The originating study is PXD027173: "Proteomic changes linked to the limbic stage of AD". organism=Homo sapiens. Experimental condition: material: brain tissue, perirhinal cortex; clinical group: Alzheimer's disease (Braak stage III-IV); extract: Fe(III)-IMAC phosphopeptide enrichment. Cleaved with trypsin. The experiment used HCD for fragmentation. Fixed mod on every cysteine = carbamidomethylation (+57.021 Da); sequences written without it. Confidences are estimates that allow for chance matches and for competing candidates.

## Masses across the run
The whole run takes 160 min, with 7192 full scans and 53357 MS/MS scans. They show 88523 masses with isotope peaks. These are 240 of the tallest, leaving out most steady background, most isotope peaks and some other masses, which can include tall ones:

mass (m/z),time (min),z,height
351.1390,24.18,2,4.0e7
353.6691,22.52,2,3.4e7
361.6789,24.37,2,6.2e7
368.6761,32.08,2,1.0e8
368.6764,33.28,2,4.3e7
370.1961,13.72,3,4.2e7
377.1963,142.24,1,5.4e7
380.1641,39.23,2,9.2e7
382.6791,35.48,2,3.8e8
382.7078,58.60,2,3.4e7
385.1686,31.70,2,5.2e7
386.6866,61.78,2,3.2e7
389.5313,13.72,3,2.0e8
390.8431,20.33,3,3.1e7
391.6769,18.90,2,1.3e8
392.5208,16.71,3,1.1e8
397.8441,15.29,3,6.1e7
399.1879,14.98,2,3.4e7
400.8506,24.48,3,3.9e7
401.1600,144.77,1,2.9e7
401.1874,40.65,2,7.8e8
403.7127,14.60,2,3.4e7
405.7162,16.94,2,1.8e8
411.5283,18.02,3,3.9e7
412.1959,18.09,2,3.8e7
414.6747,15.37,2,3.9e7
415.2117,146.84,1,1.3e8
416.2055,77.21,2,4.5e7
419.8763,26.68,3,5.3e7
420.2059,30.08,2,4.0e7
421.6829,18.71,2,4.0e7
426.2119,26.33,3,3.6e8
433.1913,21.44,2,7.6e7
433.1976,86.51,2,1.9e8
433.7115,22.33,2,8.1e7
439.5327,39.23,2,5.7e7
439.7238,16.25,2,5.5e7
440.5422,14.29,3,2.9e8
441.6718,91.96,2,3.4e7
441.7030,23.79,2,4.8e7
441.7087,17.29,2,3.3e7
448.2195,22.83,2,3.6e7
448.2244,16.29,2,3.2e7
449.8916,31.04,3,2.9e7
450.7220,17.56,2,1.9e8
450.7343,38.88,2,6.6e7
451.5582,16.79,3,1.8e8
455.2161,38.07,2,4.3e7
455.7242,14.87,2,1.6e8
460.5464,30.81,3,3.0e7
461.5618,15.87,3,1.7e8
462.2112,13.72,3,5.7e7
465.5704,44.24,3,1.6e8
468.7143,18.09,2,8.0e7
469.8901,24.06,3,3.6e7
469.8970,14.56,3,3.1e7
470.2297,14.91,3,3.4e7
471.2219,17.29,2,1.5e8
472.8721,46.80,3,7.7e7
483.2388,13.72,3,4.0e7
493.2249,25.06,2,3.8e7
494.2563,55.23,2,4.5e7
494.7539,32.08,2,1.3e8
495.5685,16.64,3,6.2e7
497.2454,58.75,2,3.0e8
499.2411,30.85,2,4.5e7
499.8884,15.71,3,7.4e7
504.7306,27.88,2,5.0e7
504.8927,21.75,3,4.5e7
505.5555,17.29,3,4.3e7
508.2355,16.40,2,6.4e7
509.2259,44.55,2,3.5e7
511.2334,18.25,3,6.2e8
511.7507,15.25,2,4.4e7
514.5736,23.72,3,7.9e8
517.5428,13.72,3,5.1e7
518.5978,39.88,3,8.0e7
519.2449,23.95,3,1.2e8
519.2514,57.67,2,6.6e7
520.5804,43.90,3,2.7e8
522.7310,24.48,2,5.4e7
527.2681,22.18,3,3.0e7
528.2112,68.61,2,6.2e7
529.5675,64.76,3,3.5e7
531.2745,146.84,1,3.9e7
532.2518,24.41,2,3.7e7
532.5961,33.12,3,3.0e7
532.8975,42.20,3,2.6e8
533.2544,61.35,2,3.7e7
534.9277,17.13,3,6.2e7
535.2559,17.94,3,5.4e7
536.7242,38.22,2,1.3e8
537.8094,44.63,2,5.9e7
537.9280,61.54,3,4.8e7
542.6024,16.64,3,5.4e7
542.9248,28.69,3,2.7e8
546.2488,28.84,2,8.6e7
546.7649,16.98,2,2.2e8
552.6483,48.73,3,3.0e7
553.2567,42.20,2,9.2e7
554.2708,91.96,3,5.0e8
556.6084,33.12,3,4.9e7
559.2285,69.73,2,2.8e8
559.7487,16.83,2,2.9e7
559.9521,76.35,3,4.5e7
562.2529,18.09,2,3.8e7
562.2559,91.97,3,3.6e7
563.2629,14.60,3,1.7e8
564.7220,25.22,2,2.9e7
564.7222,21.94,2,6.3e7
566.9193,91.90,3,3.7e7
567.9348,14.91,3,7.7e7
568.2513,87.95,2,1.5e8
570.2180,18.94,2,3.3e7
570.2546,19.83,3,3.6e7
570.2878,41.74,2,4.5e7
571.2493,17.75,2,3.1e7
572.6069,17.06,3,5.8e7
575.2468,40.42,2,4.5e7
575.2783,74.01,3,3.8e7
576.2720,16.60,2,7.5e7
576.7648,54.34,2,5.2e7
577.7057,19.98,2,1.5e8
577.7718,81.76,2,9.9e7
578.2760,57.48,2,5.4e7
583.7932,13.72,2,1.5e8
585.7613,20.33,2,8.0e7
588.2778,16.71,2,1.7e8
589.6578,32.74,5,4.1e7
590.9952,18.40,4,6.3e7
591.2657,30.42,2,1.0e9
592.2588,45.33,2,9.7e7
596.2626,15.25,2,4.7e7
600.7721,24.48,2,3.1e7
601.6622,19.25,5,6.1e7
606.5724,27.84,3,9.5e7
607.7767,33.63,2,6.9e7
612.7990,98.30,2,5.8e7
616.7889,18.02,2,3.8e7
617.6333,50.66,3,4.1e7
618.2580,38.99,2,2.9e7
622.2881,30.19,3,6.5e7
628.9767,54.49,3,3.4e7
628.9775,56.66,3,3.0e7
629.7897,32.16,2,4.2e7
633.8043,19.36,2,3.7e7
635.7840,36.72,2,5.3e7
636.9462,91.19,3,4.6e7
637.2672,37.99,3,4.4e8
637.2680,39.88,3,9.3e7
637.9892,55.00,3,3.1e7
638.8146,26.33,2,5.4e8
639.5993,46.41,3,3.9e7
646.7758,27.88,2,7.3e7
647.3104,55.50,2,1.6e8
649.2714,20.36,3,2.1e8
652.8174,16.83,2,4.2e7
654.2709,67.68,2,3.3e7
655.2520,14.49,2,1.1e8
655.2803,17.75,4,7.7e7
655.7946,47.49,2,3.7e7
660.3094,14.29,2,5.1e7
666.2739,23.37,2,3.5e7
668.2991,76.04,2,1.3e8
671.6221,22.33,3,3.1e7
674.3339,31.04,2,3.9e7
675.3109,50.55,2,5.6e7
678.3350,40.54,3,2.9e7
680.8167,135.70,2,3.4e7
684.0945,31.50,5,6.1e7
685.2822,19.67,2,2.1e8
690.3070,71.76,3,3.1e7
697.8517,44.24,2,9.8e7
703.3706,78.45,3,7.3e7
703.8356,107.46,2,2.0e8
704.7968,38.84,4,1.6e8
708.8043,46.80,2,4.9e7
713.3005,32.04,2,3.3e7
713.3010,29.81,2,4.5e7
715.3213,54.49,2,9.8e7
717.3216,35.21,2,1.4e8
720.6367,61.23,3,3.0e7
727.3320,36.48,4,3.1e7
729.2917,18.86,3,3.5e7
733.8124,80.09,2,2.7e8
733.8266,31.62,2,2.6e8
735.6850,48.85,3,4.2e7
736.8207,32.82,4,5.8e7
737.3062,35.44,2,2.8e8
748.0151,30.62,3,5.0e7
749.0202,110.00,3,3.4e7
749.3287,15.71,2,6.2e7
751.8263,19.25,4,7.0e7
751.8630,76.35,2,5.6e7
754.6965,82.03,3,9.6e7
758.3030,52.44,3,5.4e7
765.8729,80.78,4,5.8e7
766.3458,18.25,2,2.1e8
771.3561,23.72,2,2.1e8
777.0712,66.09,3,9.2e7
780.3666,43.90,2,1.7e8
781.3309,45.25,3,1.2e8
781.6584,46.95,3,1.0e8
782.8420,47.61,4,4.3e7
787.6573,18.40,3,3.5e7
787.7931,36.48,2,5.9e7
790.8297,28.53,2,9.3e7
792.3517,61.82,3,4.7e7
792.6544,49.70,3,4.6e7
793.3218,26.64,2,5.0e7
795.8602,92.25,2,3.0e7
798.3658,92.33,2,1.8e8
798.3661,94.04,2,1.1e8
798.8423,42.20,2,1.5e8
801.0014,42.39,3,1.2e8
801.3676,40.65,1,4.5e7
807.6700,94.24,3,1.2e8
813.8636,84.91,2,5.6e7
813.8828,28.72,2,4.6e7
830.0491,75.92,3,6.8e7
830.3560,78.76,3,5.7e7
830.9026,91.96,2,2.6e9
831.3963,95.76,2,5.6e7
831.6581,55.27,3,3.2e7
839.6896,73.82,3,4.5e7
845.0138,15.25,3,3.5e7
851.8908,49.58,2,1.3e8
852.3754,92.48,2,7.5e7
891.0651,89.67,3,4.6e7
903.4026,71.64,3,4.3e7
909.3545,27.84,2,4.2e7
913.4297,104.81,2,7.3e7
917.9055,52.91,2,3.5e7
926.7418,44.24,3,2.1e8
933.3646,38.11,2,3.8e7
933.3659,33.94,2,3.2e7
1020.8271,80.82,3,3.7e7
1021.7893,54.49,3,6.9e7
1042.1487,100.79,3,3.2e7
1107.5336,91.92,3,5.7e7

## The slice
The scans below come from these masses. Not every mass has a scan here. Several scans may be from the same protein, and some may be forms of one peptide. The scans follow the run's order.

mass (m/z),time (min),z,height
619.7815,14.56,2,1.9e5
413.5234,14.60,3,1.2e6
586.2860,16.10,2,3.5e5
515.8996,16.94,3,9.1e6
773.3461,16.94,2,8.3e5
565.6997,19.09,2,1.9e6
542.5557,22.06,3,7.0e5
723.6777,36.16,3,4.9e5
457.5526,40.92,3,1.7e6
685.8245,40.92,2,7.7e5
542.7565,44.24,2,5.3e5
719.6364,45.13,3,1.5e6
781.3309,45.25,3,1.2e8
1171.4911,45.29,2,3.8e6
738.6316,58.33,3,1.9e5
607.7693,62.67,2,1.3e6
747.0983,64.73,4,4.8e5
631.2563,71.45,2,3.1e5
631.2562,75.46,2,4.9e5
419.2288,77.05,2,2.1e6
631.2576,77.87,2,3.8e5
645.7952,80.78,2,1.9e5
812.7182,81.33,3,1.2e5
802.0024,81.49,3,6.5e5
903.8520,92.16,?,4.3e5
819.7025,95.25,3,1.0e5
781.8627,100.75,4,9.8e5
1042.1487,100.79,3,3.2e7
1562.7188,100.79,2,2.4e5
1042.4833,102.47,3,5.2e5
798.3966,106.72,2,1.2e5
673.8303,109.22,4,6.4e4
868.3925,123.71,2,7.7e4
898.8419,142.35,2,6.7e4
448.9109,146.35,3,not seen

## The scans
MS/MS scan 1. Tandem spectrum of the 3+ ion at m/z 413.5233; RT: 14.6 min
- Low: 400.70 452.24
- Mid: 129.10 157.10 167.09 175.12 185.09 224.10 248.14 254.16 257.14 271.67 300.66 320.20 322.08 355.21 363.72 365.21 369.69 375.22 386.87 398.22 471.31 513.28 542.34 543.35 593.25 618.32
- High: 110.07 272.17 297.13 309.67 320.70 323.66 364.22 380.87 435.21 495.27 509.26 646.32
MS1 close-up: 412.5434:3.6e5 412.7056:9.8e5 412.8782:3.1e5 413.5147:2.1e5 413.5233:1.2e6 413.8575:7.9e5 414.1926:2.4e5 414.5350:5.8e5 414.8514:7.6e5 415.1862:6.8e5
Best match: RAHSGHPGS[+79.9663]PR
Assignment confidence: 99%
Other candidates: none found
Explained peaks: 272.17 y2; 435.21 b4-17; 495.27 y5-98; 380.87 p-98^3; 110.07 immonium H; 646.32 b6; 509.26 b5; 323.66 b6^2; 297.13 y5^2; 593.25 y5; 175.12 y1; 248.14 y5-98^2; 618.32 a6; 398.22 y4-98; 365.21 b3; 254.16 y2-18; 322.08 int. PGS[+79.9663]; 400.70 b8^2; 452.24 b4

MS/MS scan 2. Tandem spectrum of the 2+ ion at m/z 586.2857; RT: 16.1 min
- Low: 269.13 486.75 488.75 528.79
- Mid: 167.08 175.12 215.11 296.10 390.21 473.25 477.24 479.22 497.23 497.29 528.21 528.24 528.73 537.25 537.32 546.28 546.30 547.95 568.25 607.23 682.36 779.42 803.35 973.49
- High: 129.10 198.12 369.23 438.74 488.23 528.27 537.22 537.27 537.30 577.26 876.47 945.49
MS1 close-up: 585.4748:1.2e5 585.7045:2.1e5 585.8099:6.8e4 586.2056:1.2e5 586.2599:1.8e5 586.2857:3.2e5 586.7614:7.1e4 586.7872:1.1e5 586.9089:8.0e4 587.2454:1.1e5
Best match: KS[+79.9663]PPANGAPPR
Assignment confidence: 99%
Other candidates: none found
Explained peaks: 438.74 y9^2; 537.30 p-98^2; 876.47 y9; 945.49 y10-98; 198.12 b2-98; 369.23 y3; 473.25 y10-98^2; 296.10 b2; 175.12 y1; 779.42 y8; 390.21 y8^2; 682.36 y7; 497.29 y5; 803.35 b8

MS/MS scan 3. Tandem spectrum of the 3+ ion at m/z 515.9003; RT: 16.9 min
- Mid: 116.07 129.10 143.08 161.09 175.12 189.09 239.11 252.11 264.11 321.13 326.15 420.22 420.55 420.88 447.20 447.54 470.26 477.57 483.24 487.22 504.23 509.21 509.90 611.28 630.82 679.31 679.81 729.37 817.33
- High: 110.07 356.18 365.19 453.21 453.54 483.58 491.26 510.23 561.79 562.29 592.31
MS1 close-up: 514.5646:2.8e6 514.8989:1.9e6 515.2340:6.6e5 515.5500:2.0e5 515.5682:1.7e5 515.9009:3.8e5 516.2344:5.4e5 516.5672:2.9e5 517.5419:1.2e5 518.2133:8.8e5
Best match: STHNS[+79.9663]PIHTATGSR
Assignment confidence: 99%
Other candidates: none found
Explained peaks: 110.07 immonium H; 592.31 y6; 365.19 y7^2; 491.26 y5; 356.18 y7-18^2; 562.29 y11-98^2 isotope; 453.21 y12^3; 561.79 y11-98^2; 509.21 b5-98; 729.37 y7; 420.22 y4; 470.26 y9^2; 509.90 p-18^3; 679.81 y12^2 isotope; 161.09 a2; 326.15 b3; 239.11 int. TH; 483.24 p-98^3; 189.09 b2; 175.12 y1; 252.11 int. HN; 817.33 b7; 679.31 y12^2

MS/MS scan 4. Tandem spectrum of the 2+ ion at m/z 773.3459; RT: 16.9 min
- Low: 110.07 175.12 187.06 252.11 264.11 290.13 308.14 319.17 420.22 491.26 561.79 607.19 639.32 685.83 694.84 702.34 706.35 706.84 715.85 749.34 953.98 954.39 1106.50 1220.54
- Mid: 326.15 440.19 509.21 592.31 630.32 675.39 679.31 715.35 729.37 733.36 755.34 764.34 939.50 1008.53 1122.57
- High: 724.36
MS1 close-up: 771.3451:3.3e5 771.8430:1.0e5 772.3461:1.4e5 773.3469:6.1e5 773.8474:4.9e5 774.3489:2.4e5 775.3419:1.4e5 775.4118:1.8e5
The same neutral mass as scan 3, in a different charge state and at about the same time. Recurring here: scan 3's b3, y1, y4, y5, y6, y7 and y12^2.
Best match: STHNS[+79.9663]PIHTATGSR
Assignment confidence: 99%
Other candidates: none found
Explained peaks: 724.36 p-98^2; 939.50 y9; 764.34 p-18^2; 679.31 y12^2; 509.21 b5-98; 630.32 y12-98^2; 326.15 b3; 729.37 y7; 1008.53 y10-98; 592.31 y6; 1122.57 y11-98; 440.19 b4; 1220.54 y11; 491.26 y5; 308.14 b3-18; 110.07 immonium H; 561.79 y11-98^2; 252.11 int. HN; 420.22 y4; 607.19 b5; 1106.50 y10; 954.39 b8; 175.12 y1; 319.17 y3

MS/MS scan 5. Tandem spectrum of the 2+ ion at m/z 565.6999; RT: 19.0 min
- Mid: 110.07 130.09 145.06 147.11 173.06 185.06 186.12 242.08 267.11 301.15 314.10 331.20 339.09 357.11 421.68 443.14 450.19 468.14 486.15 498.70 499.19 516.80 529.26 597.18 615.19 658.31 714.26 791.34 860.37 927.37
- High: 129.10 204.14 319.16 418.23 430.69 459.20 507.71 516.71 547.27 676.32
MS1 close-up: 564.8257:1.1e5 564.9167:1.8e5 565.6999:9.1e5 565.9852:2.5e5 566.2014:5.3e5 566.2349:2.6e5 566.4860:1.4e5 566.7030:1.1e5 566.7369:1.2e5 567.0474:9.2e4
Best match: DGS[+79.9663]DEEVDGK
Assignment confidence: 99%
Other candidates: none found
Explained peaks: 204.14 y2; 319.16 y3; 516.71 p-98^2; 547.27 y5; 459.20 y9-98^2; 430.69 y8-98^2; 418.23 y4; 676.32 y6; 129.10 y1-18; 173.06 b2; 791.34 y7; 658.31 y6-18; 147.11 y1; 615.19 b6-98; 486.15 b5-98; 860.37 y8-98; 357.11 b4-98; 242.08 b3-98; 145.06 a2; 529.26 y5-18; 186.12 y2-18; 714.26 b7-98; 301.15 y3-18; 130.09 y1-17

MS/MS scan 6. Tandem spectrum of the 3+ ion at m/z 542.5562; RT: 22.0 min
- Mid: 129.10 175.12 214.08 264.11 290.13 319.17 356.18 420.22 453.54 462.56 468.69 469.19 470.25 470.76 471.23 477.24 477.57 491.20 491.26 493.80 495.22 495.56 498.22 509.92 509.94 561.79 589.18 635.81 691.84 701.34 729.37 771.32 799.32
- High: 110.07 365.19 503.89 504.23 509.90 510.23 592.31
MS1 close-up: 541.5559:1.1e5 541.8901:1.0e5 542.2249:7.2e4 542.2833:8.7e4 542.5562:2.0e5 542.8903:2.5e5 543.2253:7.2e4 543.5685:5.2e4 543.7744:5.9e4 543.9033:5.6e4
Against scan 3, the neutral mass is about 79.97 Da heavier. Shared peaks include scan 3's y1, y4, y5, y6, y7, y7^2 and y9^2.
Best match: S[+79.9663]THNS[+79.9663]PIHTATGSR
Assignment confidence: 75%
Other candidates: ST[+79.9663]HNS[+79.9663]PIHTATGSR (prob. 20%)
Too few site-determining ions to place the modification firmly.
Explained peaks (best match): 510.23 p-98^3 isotope; 509.90 p-98^3; 110.07 immonium H; 592.31 y6; 365.19 y7^2; 356.18 y7-18^2; 491.26 y5; 561.79 y11-98^2; 420.22 y4; 729.37 y7; 799.32 b7-98; 175.12 y1; 470.76 y9^2 isotope; 470.25 y9^2; 589.18 b5-98; 469.19 b8-98^2 isotope; 468.69 b8-98^2; 319.17 y3

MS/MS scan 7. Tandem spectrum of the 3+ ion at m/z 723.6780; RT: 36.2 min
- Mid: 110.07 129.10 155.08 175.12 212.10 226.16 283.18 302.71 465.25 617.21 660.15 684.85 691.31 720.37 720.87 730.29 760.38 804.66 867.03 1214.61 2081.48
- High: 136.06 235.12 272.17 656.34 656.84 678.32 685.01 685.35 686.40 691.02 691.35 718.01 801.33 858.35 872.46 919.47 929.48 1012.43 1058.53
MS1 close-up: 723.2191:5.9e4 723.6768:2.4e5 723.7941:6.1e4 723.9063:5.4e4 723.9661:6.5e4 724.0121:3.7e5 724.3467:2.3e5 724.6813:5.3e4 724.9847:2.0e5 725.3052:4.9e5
Best match: HPS[+79.9663]SQLAGPGVEGGEGTQKPR
Assignment confidence: 55%
Other candidates: HPSS[+79.9663]QLAGPGVEGGEGTQKPR (prob. 45%)
Too few site-determining ions to place the modification firmly.
Explained peaks (best match): 235.12 b2; 929.48 y9; 1058.53 y10; 858.35 b8; 272.17 y2; 686.40 y6; 801.33 b7; 656.84 y13^2 isotope; 718.01 p-17^3; 656.34 y13^2; 1012.43 b10; 872.46 y8; 691.02 p-98^3; 684.85 y14^2; 226.16 int. KP; 465.25 y9^2; 730.29 b6; 720.87 y15^2 isotope; 212.10 int. GPG; 760.38 b8-98; 110.07 immonium H; 175.12 y1; 1214.61 y12; 155.08 int. GP; 617.21 b5; 720.37 y15^2

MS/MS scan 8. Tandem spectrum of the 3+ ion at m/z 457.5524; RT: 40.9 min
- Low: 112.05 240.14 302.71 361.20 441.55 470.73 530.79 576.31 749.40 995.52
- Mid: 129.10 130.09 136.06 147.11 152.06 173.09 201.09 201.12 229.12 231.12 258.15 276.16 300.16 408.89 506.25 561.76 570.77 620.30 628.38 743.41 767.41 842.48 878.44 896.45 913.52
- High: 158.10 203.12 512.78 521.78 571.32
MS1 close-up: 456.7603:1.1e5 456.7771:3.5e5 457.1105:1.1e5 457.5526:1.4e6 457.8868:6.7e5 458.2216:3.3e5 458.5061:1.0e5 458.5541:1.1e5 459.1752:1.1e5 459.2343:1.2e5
Best match: MVEAVDRT[+79.9663]IEK
Assignment confidence: 99%
Other candidates: none found
Explained peaks: 203.12 a2; 521.78 y9-98^2; 571.32 y10-98^2; 129.10 y1-18; 147.11 y1; 231.12 b2; 570.77 y9^2; 620.30 y10^2; 130.09 y1-17; 561.76 y9-18^2; 229.12 int. VE; 913.52 y8-98; 201.12 int. VE-28; 276.16 y2; 258.15 y2-18; 506.25 y8^2; 842.48 y7-98; 628.38 y5-98; 201.09 int. EA; 173.09 int. EA-28; 743.41 y6-98; 300.16 int. VEA; 470.73 y7^2

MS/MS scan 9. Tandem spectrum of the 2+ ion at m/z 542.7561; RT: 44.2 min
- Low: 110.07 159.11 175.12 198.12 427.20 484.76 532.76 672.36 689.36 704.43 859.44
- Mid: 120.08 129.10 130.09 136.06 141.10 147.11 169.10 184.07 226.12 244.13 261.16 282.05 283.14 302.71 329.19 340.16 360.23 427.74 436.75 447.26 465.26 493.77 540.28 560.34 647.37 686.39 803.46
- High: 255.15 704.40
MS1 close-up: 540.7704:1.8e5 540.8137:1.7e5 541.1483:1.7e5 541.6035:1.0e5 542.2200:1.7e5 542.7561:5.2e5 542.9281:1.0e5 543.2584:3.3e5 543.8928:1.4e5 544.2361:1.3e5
Best match: GGS[+79.9663]VGSLSVNK
Assignment confidence: 99%
Other candidates: none found
Explained peaks: 704.40 y7; 283.14 b4-98; 261.16 y2; 647.37 y6; 447.26 y4; 129.10 y1-18; 436.75 y9-98^2; 686.39 y7-18; 184.07 b3-98; 147.11 y1; 560.34 y5; 282.05 b3; 493.77 p-98^2; 803.46 y8; 340.16 b5-98; 360.23 y3; 465.26 y10-98^2; 540.28 b7-98; 244.13 y2-17; 130.09 y1-17; 427.20 b6-98

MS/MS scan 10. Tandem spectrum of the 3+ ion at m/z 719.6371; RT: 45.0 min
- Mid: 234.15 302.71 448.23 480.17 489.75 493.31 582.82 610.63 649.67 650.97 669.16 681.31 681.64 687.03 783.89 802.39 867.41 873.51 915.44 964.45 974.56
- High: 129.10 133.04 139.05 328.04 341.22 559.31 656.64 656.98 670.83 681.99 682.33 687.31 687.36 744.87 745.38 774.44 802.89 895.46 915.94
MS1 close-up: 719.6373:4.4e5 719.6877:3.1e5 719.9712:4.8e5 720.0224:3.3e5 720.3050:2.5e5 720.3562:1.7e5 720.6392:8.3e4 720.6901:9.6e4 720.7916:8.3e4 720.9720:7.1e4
Best match: CS[+79.9663]PEDPCQETVSKPEVSK
Assignment confidence: 90%
Other candidates: none found
Explained peaks: 745.38 y13^2 isotope; 744.87 y13^2; 559.31 y5; 774.44 y7; 133.04 a1; 328.04 b2; 129.10 y1-18; 802.89 y14^2 isotope; 974.56 y9; 669.16 b5; 802.39 y14^2; 915.44 y16^2; 234.15 y2; 873.51 y8; 610.63 y16^3

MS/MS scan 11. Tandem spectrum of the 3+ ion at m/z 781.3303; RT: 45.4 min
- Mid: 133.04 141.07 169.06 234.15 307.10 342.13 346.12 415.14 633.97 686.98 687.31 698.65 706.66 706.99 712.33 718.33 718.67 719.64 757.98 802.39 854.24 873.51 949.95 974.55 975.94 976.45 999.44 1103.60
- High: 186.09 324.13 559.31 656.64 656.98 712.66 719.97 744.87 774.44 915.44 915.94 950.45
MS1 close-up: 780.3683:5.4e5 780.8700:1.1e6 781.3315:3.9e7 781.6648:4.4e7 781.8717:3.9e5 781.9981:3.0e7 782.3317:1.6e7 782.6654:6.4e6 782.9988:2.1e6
Against scan 10, this peptide measures about 185.08 Da heavier. Shared peaks include scan 10's y2, y5, y7, y8, y9, y13^2, y14^2 and y16^2. Moved by the same mass: that scan's b5 to 854.24 (b7 here).
Best match: ANCS[+79.9663]PEDPCQETVSKPEVSK
Assignment confidence: 99%
Other candidates: none found
Explained peaks: 744.87 y13^2; 915.94 y16^2 isotope; 915.44 y16^2; 559.31 y5; 774.44 y7; 186.09 b2; 950.45 y17-98^2 isotope; 719.97 y18^3 isotope; 802.39 y14^2; 133.04 immonium C(cam); 974.55 y9; 949.95 y17-98^2; 873.51 y8; 234.15 y2; 346.12 b3; 854.24 b7; 719.64 y18^3; 415.14 b4-98; 1103.60 y10; 169.06 b2-17; 342.13 int. PED

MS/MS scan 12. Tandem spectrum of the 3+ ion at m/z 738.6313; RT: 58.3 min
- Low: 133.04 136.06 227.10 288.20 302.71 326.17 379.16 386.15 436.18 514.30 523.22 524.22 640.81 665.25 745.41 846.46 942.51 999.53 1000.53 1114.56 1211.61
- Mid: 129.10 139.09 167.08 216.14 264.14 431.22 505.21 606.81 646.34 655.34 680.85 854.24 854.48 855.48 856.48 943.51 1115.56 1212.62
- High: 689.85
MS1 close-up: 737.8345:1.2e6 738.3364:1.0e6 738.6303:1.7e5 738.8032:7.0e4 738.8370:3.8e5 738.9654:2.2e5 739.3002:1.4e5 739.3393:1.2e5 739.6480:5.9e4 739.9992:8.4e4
Against scan 11, the neutral mass is about 128.10 Da lighter. The peaks in common include scan 11's b7. Shifted by that mass: that scan's y5 to 431.22 (y4 here), y7 to 646.34 (y6 here), y8 to 745.41 (y7 here), y9 to 846.46 (y8 here).
Best match: ANCS[+79.9663]PEDPCQETVSKPEVS
Assignment confidence: 90%
Other candidates: none found
Explained peaks: 854.24 b7; 646.34 y6; 431.22 y4; 745.41 y7; 846.46 y8; 133.04 immonium C(cam)

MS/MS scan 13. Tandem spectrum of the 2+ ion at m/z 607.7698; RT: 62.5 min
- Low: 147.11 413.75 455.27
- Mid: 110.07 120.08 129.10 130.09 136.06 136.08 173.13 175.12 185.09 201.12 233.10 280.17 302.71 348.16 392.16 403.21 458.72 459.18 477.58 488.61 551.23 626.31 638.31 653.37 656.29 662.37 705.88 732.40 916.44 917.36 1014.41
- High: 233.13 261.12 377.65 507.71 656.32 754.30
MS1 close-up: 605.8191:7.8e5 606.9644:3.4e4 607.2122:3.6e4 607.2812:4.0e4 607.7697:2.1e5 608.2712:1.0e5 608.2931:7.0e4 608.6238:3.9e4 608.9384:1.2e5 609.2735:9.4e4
Best match: LSPYPSS[+79.9663]PMR
Assignment confidence: 90%
Other candidates: LSPYPS[+79.9663]SPMR (prob. 10%)
Too few site-determining ions to place the modification firmly.
Explained peaks (best match): 754.30 y6; 233.13 int. PY-28; 656.32 y6-98; 261.12 int. PY; 507.71 y8^2; 377.65 y6^2; 403.21 y3; 916.44 y8-98; 136.08 immonium Y; 173.13 a2; 1014.41 y8; 175.12 y1; 917.36 y7; 201.12 b2; 459.18 y7^2; 551.23 y9^2; 348.16 int. SPY; 185.09 int. SP; 280.17 b3-18; 458.72 y8-98^2

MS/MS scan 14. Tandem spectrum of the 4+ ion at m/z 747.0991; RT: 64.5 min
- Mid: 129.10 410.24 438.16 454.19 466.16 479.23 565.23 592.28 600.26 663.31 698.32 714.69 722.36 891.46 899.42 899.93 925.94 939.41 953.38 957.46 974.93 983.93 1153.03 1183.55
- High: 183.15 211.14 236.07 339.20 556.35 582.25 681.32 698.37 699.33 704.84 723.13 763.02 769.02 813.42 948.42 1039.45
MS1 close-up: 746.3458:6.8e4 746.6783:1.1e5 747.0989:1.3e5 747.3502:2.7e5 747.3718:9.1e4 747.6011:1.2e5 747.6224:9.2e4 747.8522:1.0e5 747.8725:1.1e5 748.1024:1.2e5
Best match: [-17.0265]-QENGAVVPLQAGDGEEGPAPEPHS[+79.9663]PPSKK
Assignment confidence: 90%
Other candidates: none found
Explained peaks: 681.32 b7; 556.35 y5; 339.20 int. PLQ; 582.25 b6; 769.02 y22^3; 948.42 y18^2; 183.15 int. PL-28; 211.14 int. PL; 1039.45 y20-17^2; 704.84 y13^2; 479.23 y8^2; 565.23 b6-17; 592.28 y10^2; 466.16 b5-17; 891.46 b9; 899.93 y18-98^2 isotope; 939.41 y18-18^2; 983.93 y19^2; 129.10 y1-18; 974.93 y19-18^2; 957.46 y8; 1183.55 y10; 663.31 b7-18; 410.24 int. PLQA; 1153.03 y22^2; 899.42 y18-98^2

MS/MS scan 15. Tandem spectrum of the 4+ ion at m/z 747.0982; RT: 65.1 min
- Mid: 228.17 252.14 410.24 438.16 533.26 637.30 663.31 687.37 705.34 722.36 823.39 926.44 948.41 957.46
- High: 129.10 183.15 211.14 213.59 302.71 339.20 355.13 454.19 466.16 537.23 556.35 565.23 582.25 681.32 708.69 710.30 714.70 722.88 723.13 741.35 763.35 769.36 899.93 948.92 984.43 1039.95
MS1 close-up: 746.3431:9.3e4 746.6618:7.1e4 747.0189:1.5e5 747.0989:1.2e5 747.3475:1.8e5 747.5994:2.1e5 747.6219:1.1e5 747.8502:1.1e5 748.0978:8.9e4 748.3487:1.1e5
Same precursor as scan 14. The peaks in common include that scan's b6, b7, y5, y8 and y18^2.
Best match: [-17.0265]-QENGAVVPLQAGDGEEGPAPEPHS[+79.9663]PPSKK
Assignment confidence: 90%
Other candidates: none found
Explained peaks: 681.32 b7; 339.20 int. PLQ; 556.35 y5; 769.36 y14^2; 582.25 b6; 355.13 b3; 466.16 b5-17; 129.10 y1-18; 565.23 b6-17; 705.34 y6-18; 957.46 y8; 663.31 b7-18; 410.24 int. PLQA; 948.41 y18^2

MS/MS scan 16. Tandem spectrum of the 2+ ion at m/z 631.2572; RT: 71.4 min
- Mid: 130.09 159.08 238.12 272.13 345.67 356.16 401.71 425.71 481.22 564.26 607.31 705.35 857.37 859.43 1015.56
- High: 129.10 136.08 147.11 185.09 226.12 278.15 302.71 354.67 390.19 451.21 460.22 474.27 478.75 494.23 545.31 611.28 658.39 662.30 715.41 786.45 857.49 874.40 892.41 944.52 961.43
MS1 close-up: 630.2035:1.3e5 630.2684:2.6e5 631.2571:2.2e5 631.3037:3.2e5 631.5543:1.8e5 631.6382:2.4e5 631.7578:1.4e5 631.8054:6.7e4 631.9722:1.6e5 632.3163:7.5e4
Best match: [+42.0106]-AASS[+79.9663]SEISEMK
Assignment confidence: 50%
Other candidates: [+42.0106]-AASSS[+79.9663]EISEMK (prob. 45%)
Too few site-determining ions to place the modification firmly.
Explained peaks (best match): 185.09 b2; 494.23 y4; 278.15 y2; 147.11 y1; 129.10 y1-18; 892.41 y8-98; 130.09 y1-17; 272.13 b3; 607.31 y5

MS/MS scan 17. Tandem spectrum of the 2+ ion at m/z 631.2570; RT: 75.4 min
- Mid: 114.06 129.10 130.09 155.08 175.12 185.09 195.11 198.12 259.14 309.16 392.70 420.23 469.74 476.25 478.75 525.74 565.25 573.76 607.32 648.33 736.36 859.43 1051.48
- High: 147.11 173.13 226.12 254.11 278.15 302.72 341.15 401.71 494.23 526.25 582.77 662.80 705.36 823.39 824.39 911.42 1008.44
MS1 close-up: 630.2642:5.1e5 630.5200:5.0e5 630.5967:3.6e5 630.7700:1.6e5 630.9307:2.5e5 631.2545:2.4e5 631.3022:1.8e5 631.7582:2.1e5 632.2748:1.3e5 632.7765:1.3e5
Best match: [+42.0106]-AAS[+79.9663]SSEISEMK
Assignment confidence: 85%
Other candidates: [+42.0106]-AASS[+79.9663]SEISEMK (prob. 10%)
Too few site-determining ions to place the modification firmly.
Explained peaks (best match): 494.23 y4; 278.15 y2; 341.15 b4-98; 254.11 b3-98; 147.11 y1; 823.39 y7; 525.74 y10-98^2; 185.09 b2; 129.10 y1-18; 130.09 y1-17; 736.36 y6; 114.06 b1; 607.32 y5

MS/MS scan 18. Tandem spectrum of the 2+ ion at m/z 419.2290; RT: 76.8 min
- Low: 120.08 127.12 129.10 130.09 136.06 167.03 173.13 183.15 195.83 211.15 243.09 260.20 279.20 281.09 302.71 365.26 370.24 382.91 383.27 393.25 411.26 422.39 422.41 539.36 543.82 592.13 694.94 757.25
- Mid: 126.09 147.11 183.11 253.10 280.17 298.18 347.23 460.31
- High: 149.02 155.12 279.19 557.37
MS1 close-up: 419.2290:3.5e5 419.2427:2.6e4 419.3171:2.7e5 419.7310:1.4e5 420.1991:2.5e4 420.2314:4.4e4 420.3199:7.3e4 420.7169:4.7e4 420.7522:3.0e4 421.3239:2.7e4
Best match: S[+79.9663]IPLSIK
Assignment confidence: 90%
Other candidates: none found
Explained peaks: 557.37 y5; 279.19 y5^2; 253.10 a2; 183.11 b2-98; 347.23 y3; 298.18 int. PLS; 460.31 y4; 147.11 y1; 280.17 b3-98; 393.25 b4-98; 183.15 int. IP-28; 411.26 int. IPLS; 539.36 y5-18; 129.10 y1-18; 211.15 int. IP; 260.20 y2; 130.09 y1-17; 370.24 p-98^2; 281.09 b2

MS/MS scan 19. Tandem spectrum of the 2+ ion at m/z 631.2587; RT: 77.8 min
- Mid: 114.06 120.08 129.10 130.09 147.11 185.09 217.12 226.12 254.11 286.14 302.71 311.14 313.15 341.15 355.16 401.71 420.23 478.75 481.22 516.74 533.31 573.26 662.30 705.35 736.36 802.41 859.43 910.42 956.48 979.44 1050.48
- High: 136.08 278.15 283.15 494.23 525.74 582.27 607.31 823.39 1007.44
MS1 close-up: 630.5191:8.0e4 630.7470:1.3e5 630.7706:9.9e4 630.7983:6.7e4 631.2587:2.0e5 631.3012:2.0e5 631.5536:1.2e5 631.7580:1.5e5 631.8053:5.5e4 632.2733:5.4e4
The same precursor as scan 17, but 2 min later. The peaks in common include that scan's b1, b2, y1, y2, y4, y5, y6 and y7.
Best match: [+42.0106]-AAS[+79.9663]SSEISEMK
Assignment confidence: 99%
Other candidates: none found
Explained peaks: 525.74 y10-98^2; 494.23 y4; 823.39 y7; 582.27 p-98^2; 278.15 y2; 607.31 y5; 1050.48 y10-98; 147.11 y1; 254.11 b3-98; 129.10 y1-18; 341.15 b4-98; 979.44 y9-98; 736.36 y6; 185.09 b2; 114.06 b1; 130.09 y1-17; 910.42 y8

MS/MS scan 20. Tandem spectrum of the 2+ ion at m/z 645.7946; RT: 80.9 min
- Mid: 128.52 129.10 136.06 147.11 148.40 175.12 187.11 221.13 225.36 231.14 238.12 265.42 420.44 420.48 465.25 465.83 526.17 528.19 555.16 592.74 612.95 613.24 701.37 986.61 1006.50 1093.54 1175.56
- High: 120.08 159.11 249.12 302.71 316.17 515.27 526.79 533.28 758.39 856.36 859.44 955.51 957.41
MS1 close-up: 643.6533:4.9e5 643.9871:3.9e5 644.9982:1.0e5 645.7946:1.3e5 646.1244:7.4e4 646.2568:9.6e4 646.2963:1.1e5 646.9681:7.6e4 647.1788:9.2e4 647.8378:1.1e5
Best match: VSFTGS[+79.9663]VPTGMK
Assignment confidence: 55%
Other candidates: VSFTGSVPT[+79.9663]GMK (prob. 40%)
Too few site-determining ions to place the modification firmly.
Explained peaks (best match): 120.08 immonium F; 859.44 y9-98; 758.39 y8-98; 856.36 y8; 957.41 y9; 316.17 b3-18; 533.28 y5; 159.11 a2; 249.12 int. FT; 515.27 y5-18; 129.10 y1-18; 187.11 b2; 1093.54 y11-98; 221.13 int. FT-28; 147.11 y1; 1006.50 y10-98; 701.37 y7-98

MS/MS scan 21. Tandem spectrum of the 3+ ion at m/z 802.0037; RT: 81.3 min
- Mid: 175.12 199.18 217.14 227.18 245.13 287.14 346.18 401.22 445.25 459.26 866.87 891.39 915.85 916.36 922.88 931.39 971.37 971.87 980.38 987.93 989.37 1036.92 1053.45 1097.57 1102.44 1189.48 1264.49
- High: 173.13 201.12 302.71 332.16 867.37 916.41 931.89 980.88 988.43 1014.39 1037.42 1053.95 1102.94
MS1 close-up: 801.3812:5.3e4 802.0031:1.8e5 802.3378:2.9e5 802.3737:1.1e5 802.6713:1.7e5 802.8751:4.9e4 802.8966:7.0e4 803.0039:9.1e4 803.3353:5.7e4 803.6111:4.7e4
Best match: SLMLENTECHSIYEES[+79.9663]PER
Assignment confidence: 99%
Other candidates: none found
Explained peaks: 173.13 a2; 201.12 b2; 1053.95 y17-98^2 isotope; 332.16 b3; 401.22 y3; 916.36 y14^2 isotope; 217.14 int. LM-28; 1053.45 y17-98^2; 971.87 y15-17^2; 989.37 y7; 1036.92 y16^2; 987.93 y16-98^2; 931.39 y15-98^2; 980.38 y15^2; 1102.44 y8; 175.12 y1; 866.87 y14-98^2; 245.13 int. LM; 915.85 y14^2; 891.39 y7-98; 1189.48 y9; 971.37 y15-18^2; 445.25 b4

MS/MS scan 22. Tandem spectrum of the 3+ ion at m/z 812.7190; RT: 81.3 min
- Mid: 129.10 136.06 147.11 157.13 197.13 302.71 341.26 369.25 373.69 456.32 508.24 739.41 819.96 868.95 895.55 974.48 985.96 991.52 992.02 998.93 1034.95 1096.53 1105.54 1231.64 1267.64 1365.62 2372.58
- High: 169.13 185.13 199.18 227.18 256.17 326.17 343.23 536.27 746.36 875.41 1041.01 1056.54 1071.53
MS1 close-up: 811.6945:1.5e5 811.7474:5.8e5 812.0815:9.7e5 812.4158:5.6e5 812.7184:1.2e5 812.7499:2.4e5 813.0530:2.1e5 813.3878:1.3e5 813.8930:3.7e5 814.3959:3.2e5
Best match: IAAIASMKS[+79.9663]PEADPVEPACGVSR
Assignment confidence: 75%
Other candidates: IAAIAS[+79.9663]MKSPEADPVEPACGVSR (prob. 15%)
Too few site-determining ions to place the modification firmly.
Explained peaks (best match): 746.36 y7; 256.17 b3; 875.41 y8; 185.13 b2; 536.27 y10^2; 1071.53 y10; 326.17 int. PVE; 1365.62 b13; 341.26 a4; 373.69 y7^2; 157.13 a2; 369.25 b4; 1267.64 b13-98; 974.48 y9; 998.93 y18^2

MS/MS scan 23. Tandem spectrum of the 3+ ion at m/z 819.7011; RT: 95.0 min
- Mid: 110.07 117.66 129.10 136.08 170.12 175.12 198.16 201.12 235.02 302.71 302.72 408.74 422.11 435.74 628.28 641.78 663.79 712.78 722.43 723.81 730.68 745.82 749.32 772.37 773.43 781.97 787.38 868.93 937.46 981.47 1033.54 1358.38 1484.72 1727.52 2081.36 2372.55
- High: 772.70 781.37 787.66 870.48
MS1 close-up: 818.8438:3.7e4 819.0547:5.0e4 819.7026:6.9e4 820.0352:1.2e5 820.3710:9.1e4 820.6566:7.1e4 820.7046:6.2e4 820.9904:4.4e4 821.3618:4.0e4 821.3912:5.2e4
Best match: TS[+79.9663]PMSHSFANFHYPGVQNLSR
Assignment confidence: 70%
Other candidates: TSPMS[+79.9663]HSFANFHYPGVQNLSR (prob. 10%); T[+79.9663]SPMSHSFANFHYPGVQNLSR (prob. 10%)
Too few site-determining ions to place the modification firmly.
Explained peaks (best match): 870.48 y8; 110.07 immonium H; 1033.54 y9; 435.74 y8^2; 712.78 b12^2; 937.46 y16^2; 663.79 b12-98^2; 868.93 y15^2; 136.08 immonium Y; 773.43 y7; 175.12 y1

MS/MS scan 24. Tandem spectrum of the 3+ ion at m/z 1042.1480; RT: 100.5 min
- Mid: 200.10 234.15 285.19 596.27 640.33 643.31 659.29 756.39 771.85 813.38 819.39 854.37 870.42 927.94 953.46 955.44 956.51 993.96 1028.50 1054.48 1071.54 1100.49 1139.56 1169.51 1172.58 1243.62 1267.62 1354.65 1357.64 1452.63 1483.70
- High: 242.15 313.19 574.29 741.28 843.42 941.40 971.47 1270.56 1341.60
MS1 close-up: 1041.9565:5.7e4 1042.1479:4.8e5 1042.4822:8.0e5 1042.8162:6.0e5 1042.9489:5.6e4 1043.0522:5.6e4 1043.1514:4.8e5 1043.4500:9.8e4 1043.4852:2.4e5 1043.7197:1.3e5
Best match: AGLAPETTETPAGASETAQATDLSLS[+79.9663]PGGESK
Assignment confidence: 99%
Other candidates: none found
Explained peaks: 574.29 y6; 242.15 b3; 941.40 y9; 313.19 b4; 971.47 b10; 741.28 y7; 843.42 y9-98; 1270.56 y12; 1341.60 y13; 234.15 y2; 1172.58 y12-98; 756.39 y8-98; 1169.51 y11; 285.19 a4; 659.29 int. PETTET; 1267.62 b14; 1054.48 y10; 1243.62 y13-98; 643.31 y7-98; 870.42 b9; 854.37 y8; 953.46 b10-18; 1452.63 y14-17; 1354.65 b15; 640.33 b7; 200.10 int. AQ; 1071.54 y11-98; 1139.56 b12; 1028.50 y22-98^2; 956.51 y10-98; 1483.70 b16; 1357.64 y28-98^2

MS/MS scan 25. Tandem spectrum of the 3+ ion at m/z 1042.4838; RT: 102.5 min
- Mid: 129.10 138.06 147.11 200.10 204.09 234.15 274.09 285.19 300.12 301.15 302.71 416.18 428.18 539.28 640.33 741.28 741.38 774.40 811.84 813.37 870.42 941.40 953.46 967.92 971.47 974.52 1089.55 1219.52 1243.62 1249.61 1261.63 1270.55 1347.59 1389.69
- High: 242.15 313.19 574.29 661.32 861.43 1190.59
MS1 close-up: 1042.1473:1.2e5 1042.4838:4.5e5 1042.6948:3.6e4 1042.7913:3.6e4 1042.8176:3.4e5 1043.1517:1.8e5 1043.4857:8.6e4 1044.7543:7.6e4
Best match: AGLAPETTETPAGAS[+79.9663]ETAQATDLSLSPGGESK via the M+1 peak
Assignment confidence: 45%
Other candidates: AGLAPETTET[+79.9663]PAGASETAQATDLSLSPGGESK via the M+1 peak (prob. 30%); AGLAPETTETPAGASET[+79.9663]AQATDLSLSPGGESK via the M+1 peak (prob. 25%)
Too few site-determining ions to place the modification firmly.
Explained peaks (best match): 574.29 y6; 661.32 y7; 861.43 y9; 1190.59 y12; 242.15 b3; 313.19 b4; 774.40 y8; 1261.63 y13; 953.46 b10-18; 974.52 y10; 1089.55 y11; 285.19 a4; 1389.69 y14; 234.15 y2; 147.11 y1; 870.42 b9; 539.28 b6; 1243.62 y13-18; 971.47 b10; 1249.61 b14-18; 200.10 int. AQ; 129.10 y1-18; 741.38 b8; 428.18 int. PGGES; 640.33 b7; 416.18 int. QATD; 301.15 int. TAQ

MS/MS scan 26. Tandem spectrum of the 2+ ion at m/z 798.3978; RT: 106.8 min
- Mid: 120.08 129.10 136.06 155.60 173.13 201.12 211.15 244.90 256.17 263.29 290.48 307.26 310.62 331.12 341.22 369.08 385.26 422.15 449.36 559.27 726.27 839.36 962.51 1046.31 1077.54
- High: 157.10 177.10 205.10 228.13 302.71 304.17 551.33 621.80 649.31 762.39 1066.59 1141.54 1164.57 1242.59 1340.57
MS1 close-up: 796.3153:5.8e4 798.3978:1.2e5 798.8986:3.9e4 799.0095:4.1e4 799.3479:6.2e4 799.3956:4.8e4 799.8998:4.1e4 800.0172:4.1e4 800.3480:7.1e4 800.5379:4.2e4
Best match: GFVQSDTVLPS[+79.9663]PIR
Assignment confidence: 99%
Other candidates: none found
Explained peaks: 551.33 y5-98; 762.39 y6; 649.31 y5; 1164.57 y10; 205.10 b2; 1066.59 y10-98; 228.13 int. VQ; 304.17 b3; 177.10 a2; 962.51 y8; 120.08 immonium F; 201.12 int. TV; 1077.54 y9; 385.26 y3; 211.15 int. LP; 173.13 int. TV-28

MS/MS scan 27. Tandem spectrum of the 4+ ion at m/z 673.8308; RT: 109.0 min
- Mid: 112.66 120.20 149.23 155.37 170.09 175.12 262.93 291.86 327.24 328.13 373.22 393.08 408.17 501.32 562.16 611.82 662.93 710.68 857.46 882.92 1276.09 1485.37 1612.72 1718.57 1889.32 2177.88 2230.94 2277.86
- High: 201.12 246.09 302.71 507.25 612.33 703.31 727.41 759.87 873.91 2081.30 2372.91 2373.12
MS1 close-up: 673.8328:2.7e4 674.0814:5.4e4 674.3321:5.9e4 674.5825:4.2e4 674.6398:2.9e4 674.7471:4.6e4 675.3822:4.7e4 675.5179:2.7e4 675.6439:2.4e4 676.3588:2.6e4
Best match: NMTVEQLLTGSPTS[+79.9663]PTVEPEKPTR
Assignment confidence: 80%
Other candidates: NMTVEQLLTGSPTSPT[+79.9663]VEPEKPTR (prob. 10%)
Too few site-determining ions to place the modification firmly.
Explained peaks (best match): 727.41 y6; 759.87 y13^2; 703.31 b6; 246.09 b2; 873.91 y16-17^2; 175.12 y1; 611.82 y11-98^2; 501.32 y4; 373.22 y3

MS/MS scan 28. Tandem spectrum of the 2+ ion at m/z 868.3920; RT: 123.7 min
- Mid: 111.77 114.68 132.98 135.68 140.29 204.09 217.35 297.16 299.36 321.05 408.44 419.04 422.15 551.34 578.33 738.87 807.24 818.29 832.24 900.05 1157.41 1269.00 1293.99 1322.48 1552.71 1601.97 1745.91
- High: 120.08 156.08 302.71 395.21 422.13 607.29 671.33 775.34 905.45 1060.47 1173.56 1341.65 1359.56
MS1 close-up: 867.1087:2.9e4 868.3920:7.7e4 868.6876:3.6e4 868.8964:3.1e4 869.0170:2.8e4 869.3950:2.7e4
Best match: S[+79.9663]LNPALDGLTCGLTSH
Assignment confidence: 90%
Other candidates: none found
Explained peaks: 1341.65 y13; 671.33 y13^2; 1060.47 y10; 1173.56 y11; 775.34 y7; 156.08 y1; 297.16 b3-98; 578.33 b6-98

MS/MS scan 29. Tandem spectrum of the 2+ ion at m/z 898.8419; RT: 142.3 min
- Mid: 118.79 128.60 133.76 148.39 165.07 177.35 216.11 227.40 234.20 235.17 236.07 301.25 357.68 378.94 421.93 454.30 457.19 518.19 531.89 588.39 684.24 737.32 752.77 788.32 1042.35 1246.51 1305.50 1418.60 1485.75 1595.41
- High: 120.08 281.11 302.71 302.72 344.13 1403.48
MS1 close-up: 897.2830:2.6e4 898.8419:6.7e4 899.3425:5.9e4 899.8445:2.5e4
Best match: EGGSGS[+79.9663]PSFSSPMDIFD
Assignment confidence: 50%
Other candidates: EGGSGSPSFSS[+79.9663]PMDIFD (prob. 15%); EGGSGSPS[+79.9663]FSSPMDIFD (prob. 15%)
Too few site-determining ions to place the modification firmly.
Explained peaks (best match): 120.08 immonium F; 281.11 y2; 344.13 int. PMD; 1403.48 b14; 1305.50 b14-98; 1042.35 b11-18; 737.32 y6; 788.32 b9-98; 1418.60 b15-98

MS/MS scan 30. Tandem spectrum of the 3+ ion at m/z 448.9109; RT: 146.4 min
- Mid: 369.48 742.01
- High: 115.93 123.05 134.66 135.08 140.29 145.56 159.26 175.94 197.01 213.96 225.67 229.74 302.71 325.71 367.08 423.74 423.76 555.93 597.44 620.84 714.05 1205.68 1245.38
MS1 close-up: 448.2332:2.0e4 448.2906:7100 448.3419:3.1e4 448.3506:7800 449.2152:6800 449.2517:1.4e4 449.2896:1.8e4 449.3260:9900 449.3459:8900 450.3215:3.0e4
Best match: no reliable match

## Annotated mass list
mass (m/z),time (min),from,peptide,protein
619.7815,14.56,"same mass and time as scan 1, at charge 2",RAHSGHPGS[+79.9663]PR,PRRT2
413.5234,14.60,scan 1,RAHSGHPGS[+79.9663]PR,PRRT2
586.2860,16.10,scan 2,KS[+79.9663]PPANGAPPR,PRRT2
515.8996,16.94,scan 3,STHNS[+79.9663]PIHTATGSR,C2CD5 (or a close relative)
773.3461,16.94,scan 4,STHNS[+79.9663]PIHTATGSR,C2CD5 (or a close relative)
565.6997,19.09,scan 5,DGS[+79.9663]DEEVDGK,MYH9
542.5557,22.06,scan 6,S[+79.9663]THNS[+79.9663]PIHTATGSR (site uncertain),C2CD5 (or a close relative)
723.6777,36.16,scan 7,HPS[+79.9663]SQLAGPGVEGGEGTQKPR (site uncertain),PRRT2
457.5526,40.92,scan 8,MVEAVDRT[+79.9663]IEK,ZNF365
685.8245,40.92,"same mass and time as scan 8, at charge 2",MVEAVDRT[+79.9663]IEK,ZNF365
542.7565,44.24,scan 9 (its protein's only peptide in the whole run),GGS[+79.9663]VGSLSVNK,CCDC136 (rests on one peptide)
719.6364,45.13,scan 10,CS[+79.9663]PEDPCQETVSKPEVSK,PRRT2
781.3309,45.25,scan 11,ANCS[+79.9663]PEDPCQETVSKPEVSK,PRRT2
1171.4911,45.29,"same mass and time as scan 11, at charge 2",ANCS[+79.9663]PEDPCQETVSKPEVSK,PRRT2
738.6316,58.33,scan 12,ANCS[+79.9663]PEDPCQETVSKPEVS,PRRT2
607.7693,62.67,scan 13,LSPYPSS[+79.9663]PMR (site uncertain),WDR47
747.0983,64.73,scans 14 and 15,[-17.0265]-QENGAVVPLQAGDGEEGPAPEPHS[+79.9663]PPSKK,PRRT2
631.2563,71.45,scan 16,[+42.0106]-AASS[+79.9663]SEISEMK (site uncertain),PRRT2
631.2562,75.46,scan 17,[+42.0106]-AAS[+79.9663]SSEISEMK (site uncertain),PRRT2
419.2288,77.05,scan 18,S[+79.9663]IPLSIK,UBE2O (or a close relative)
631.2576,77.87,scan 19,[+42.0106]-AAS[+79.9663]SSEISEMK,PRRT2
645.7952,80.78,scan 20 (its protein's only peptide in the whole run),VSFTGS[+79.9663]VPTGMK (site uncertain),ALDH9A1 (rests on one peptide)
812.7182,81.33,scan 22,IAAIASMKS[+79.9663]PEADPVEPACGVSR (site uncertain),FAM110B
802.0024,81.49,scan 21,SLMLENTECHSIYEES[+79.9663]PER,WDR47
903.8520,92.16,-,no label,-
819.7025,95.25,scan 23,TS[+79.9663]PMSHSFANFHYPGVQNLSR (site uncertain),WDR47
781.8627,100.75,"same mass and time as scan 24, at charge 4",AGLAPETTETPAGASETAQATDLSLS[+79.9663]PGGESK,PRRT2
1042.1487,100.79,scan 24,AGLAPETTETPAGASETAQATDLSLS[+79.9663]PGGESK,PRRT2
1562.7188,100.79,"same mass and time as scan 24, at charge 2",AGLAPETTETPAGASETAQATDLSLS[+79.9663]PGGESK,PRRT2
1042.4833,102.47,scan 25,AGLAPETTETPAGAS[+79.9663]ETAQATDLSLSPGGESK via the M+1 peak (site uncertain),PRRT2
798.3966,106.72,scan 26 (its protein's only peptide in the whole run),GFVQSDTVLPS[+79.9663]PIR,ZDHHC18 (rests on one peptide)
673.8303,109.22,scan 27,NMTVEQLLTGSPTS[+79.9663]PTVEPEKPTR (site uncertain),UBE2O
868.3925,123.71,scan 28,S[+79.9663]LNPALDGLTCGLTSH,WDR47
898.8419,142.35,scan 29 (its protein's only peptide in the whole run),EGGSGS[+79.9663]PSFSSPMDIFD (only a guess),"DNAJA4, if the peptide is right (rests on one peptide)"
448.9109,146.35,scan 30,no label,-

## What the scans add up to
- Scans 1, 2, 7, 10, 11, 12, 14, 15, 16, 17, 19, 24 and 25: 9 peptides of Proline-rich transmembrane protein 2 (PRRT2, Q7Z6L0). These scans cover residues 2-12, 65-116, 179-217, 230-240 and 246-266 of its 340 residues.
- Scans 13, 21, 23 and 28: 4 peptides of WD repeat-containing protein 47 (WDR47, O94967). These scans cover residues 291-300, 312-327 and 338-377 of its 919 residues.
- Scans 18 and 27: 2 peptides of (E3-independent) E2 ubiquitin-conjugating enzyme (UBE2O, Q9C0C9). These scans cover residues 515-521 and 826-849 of its 1292 residues. 1 of the peptides could also come from a close relative.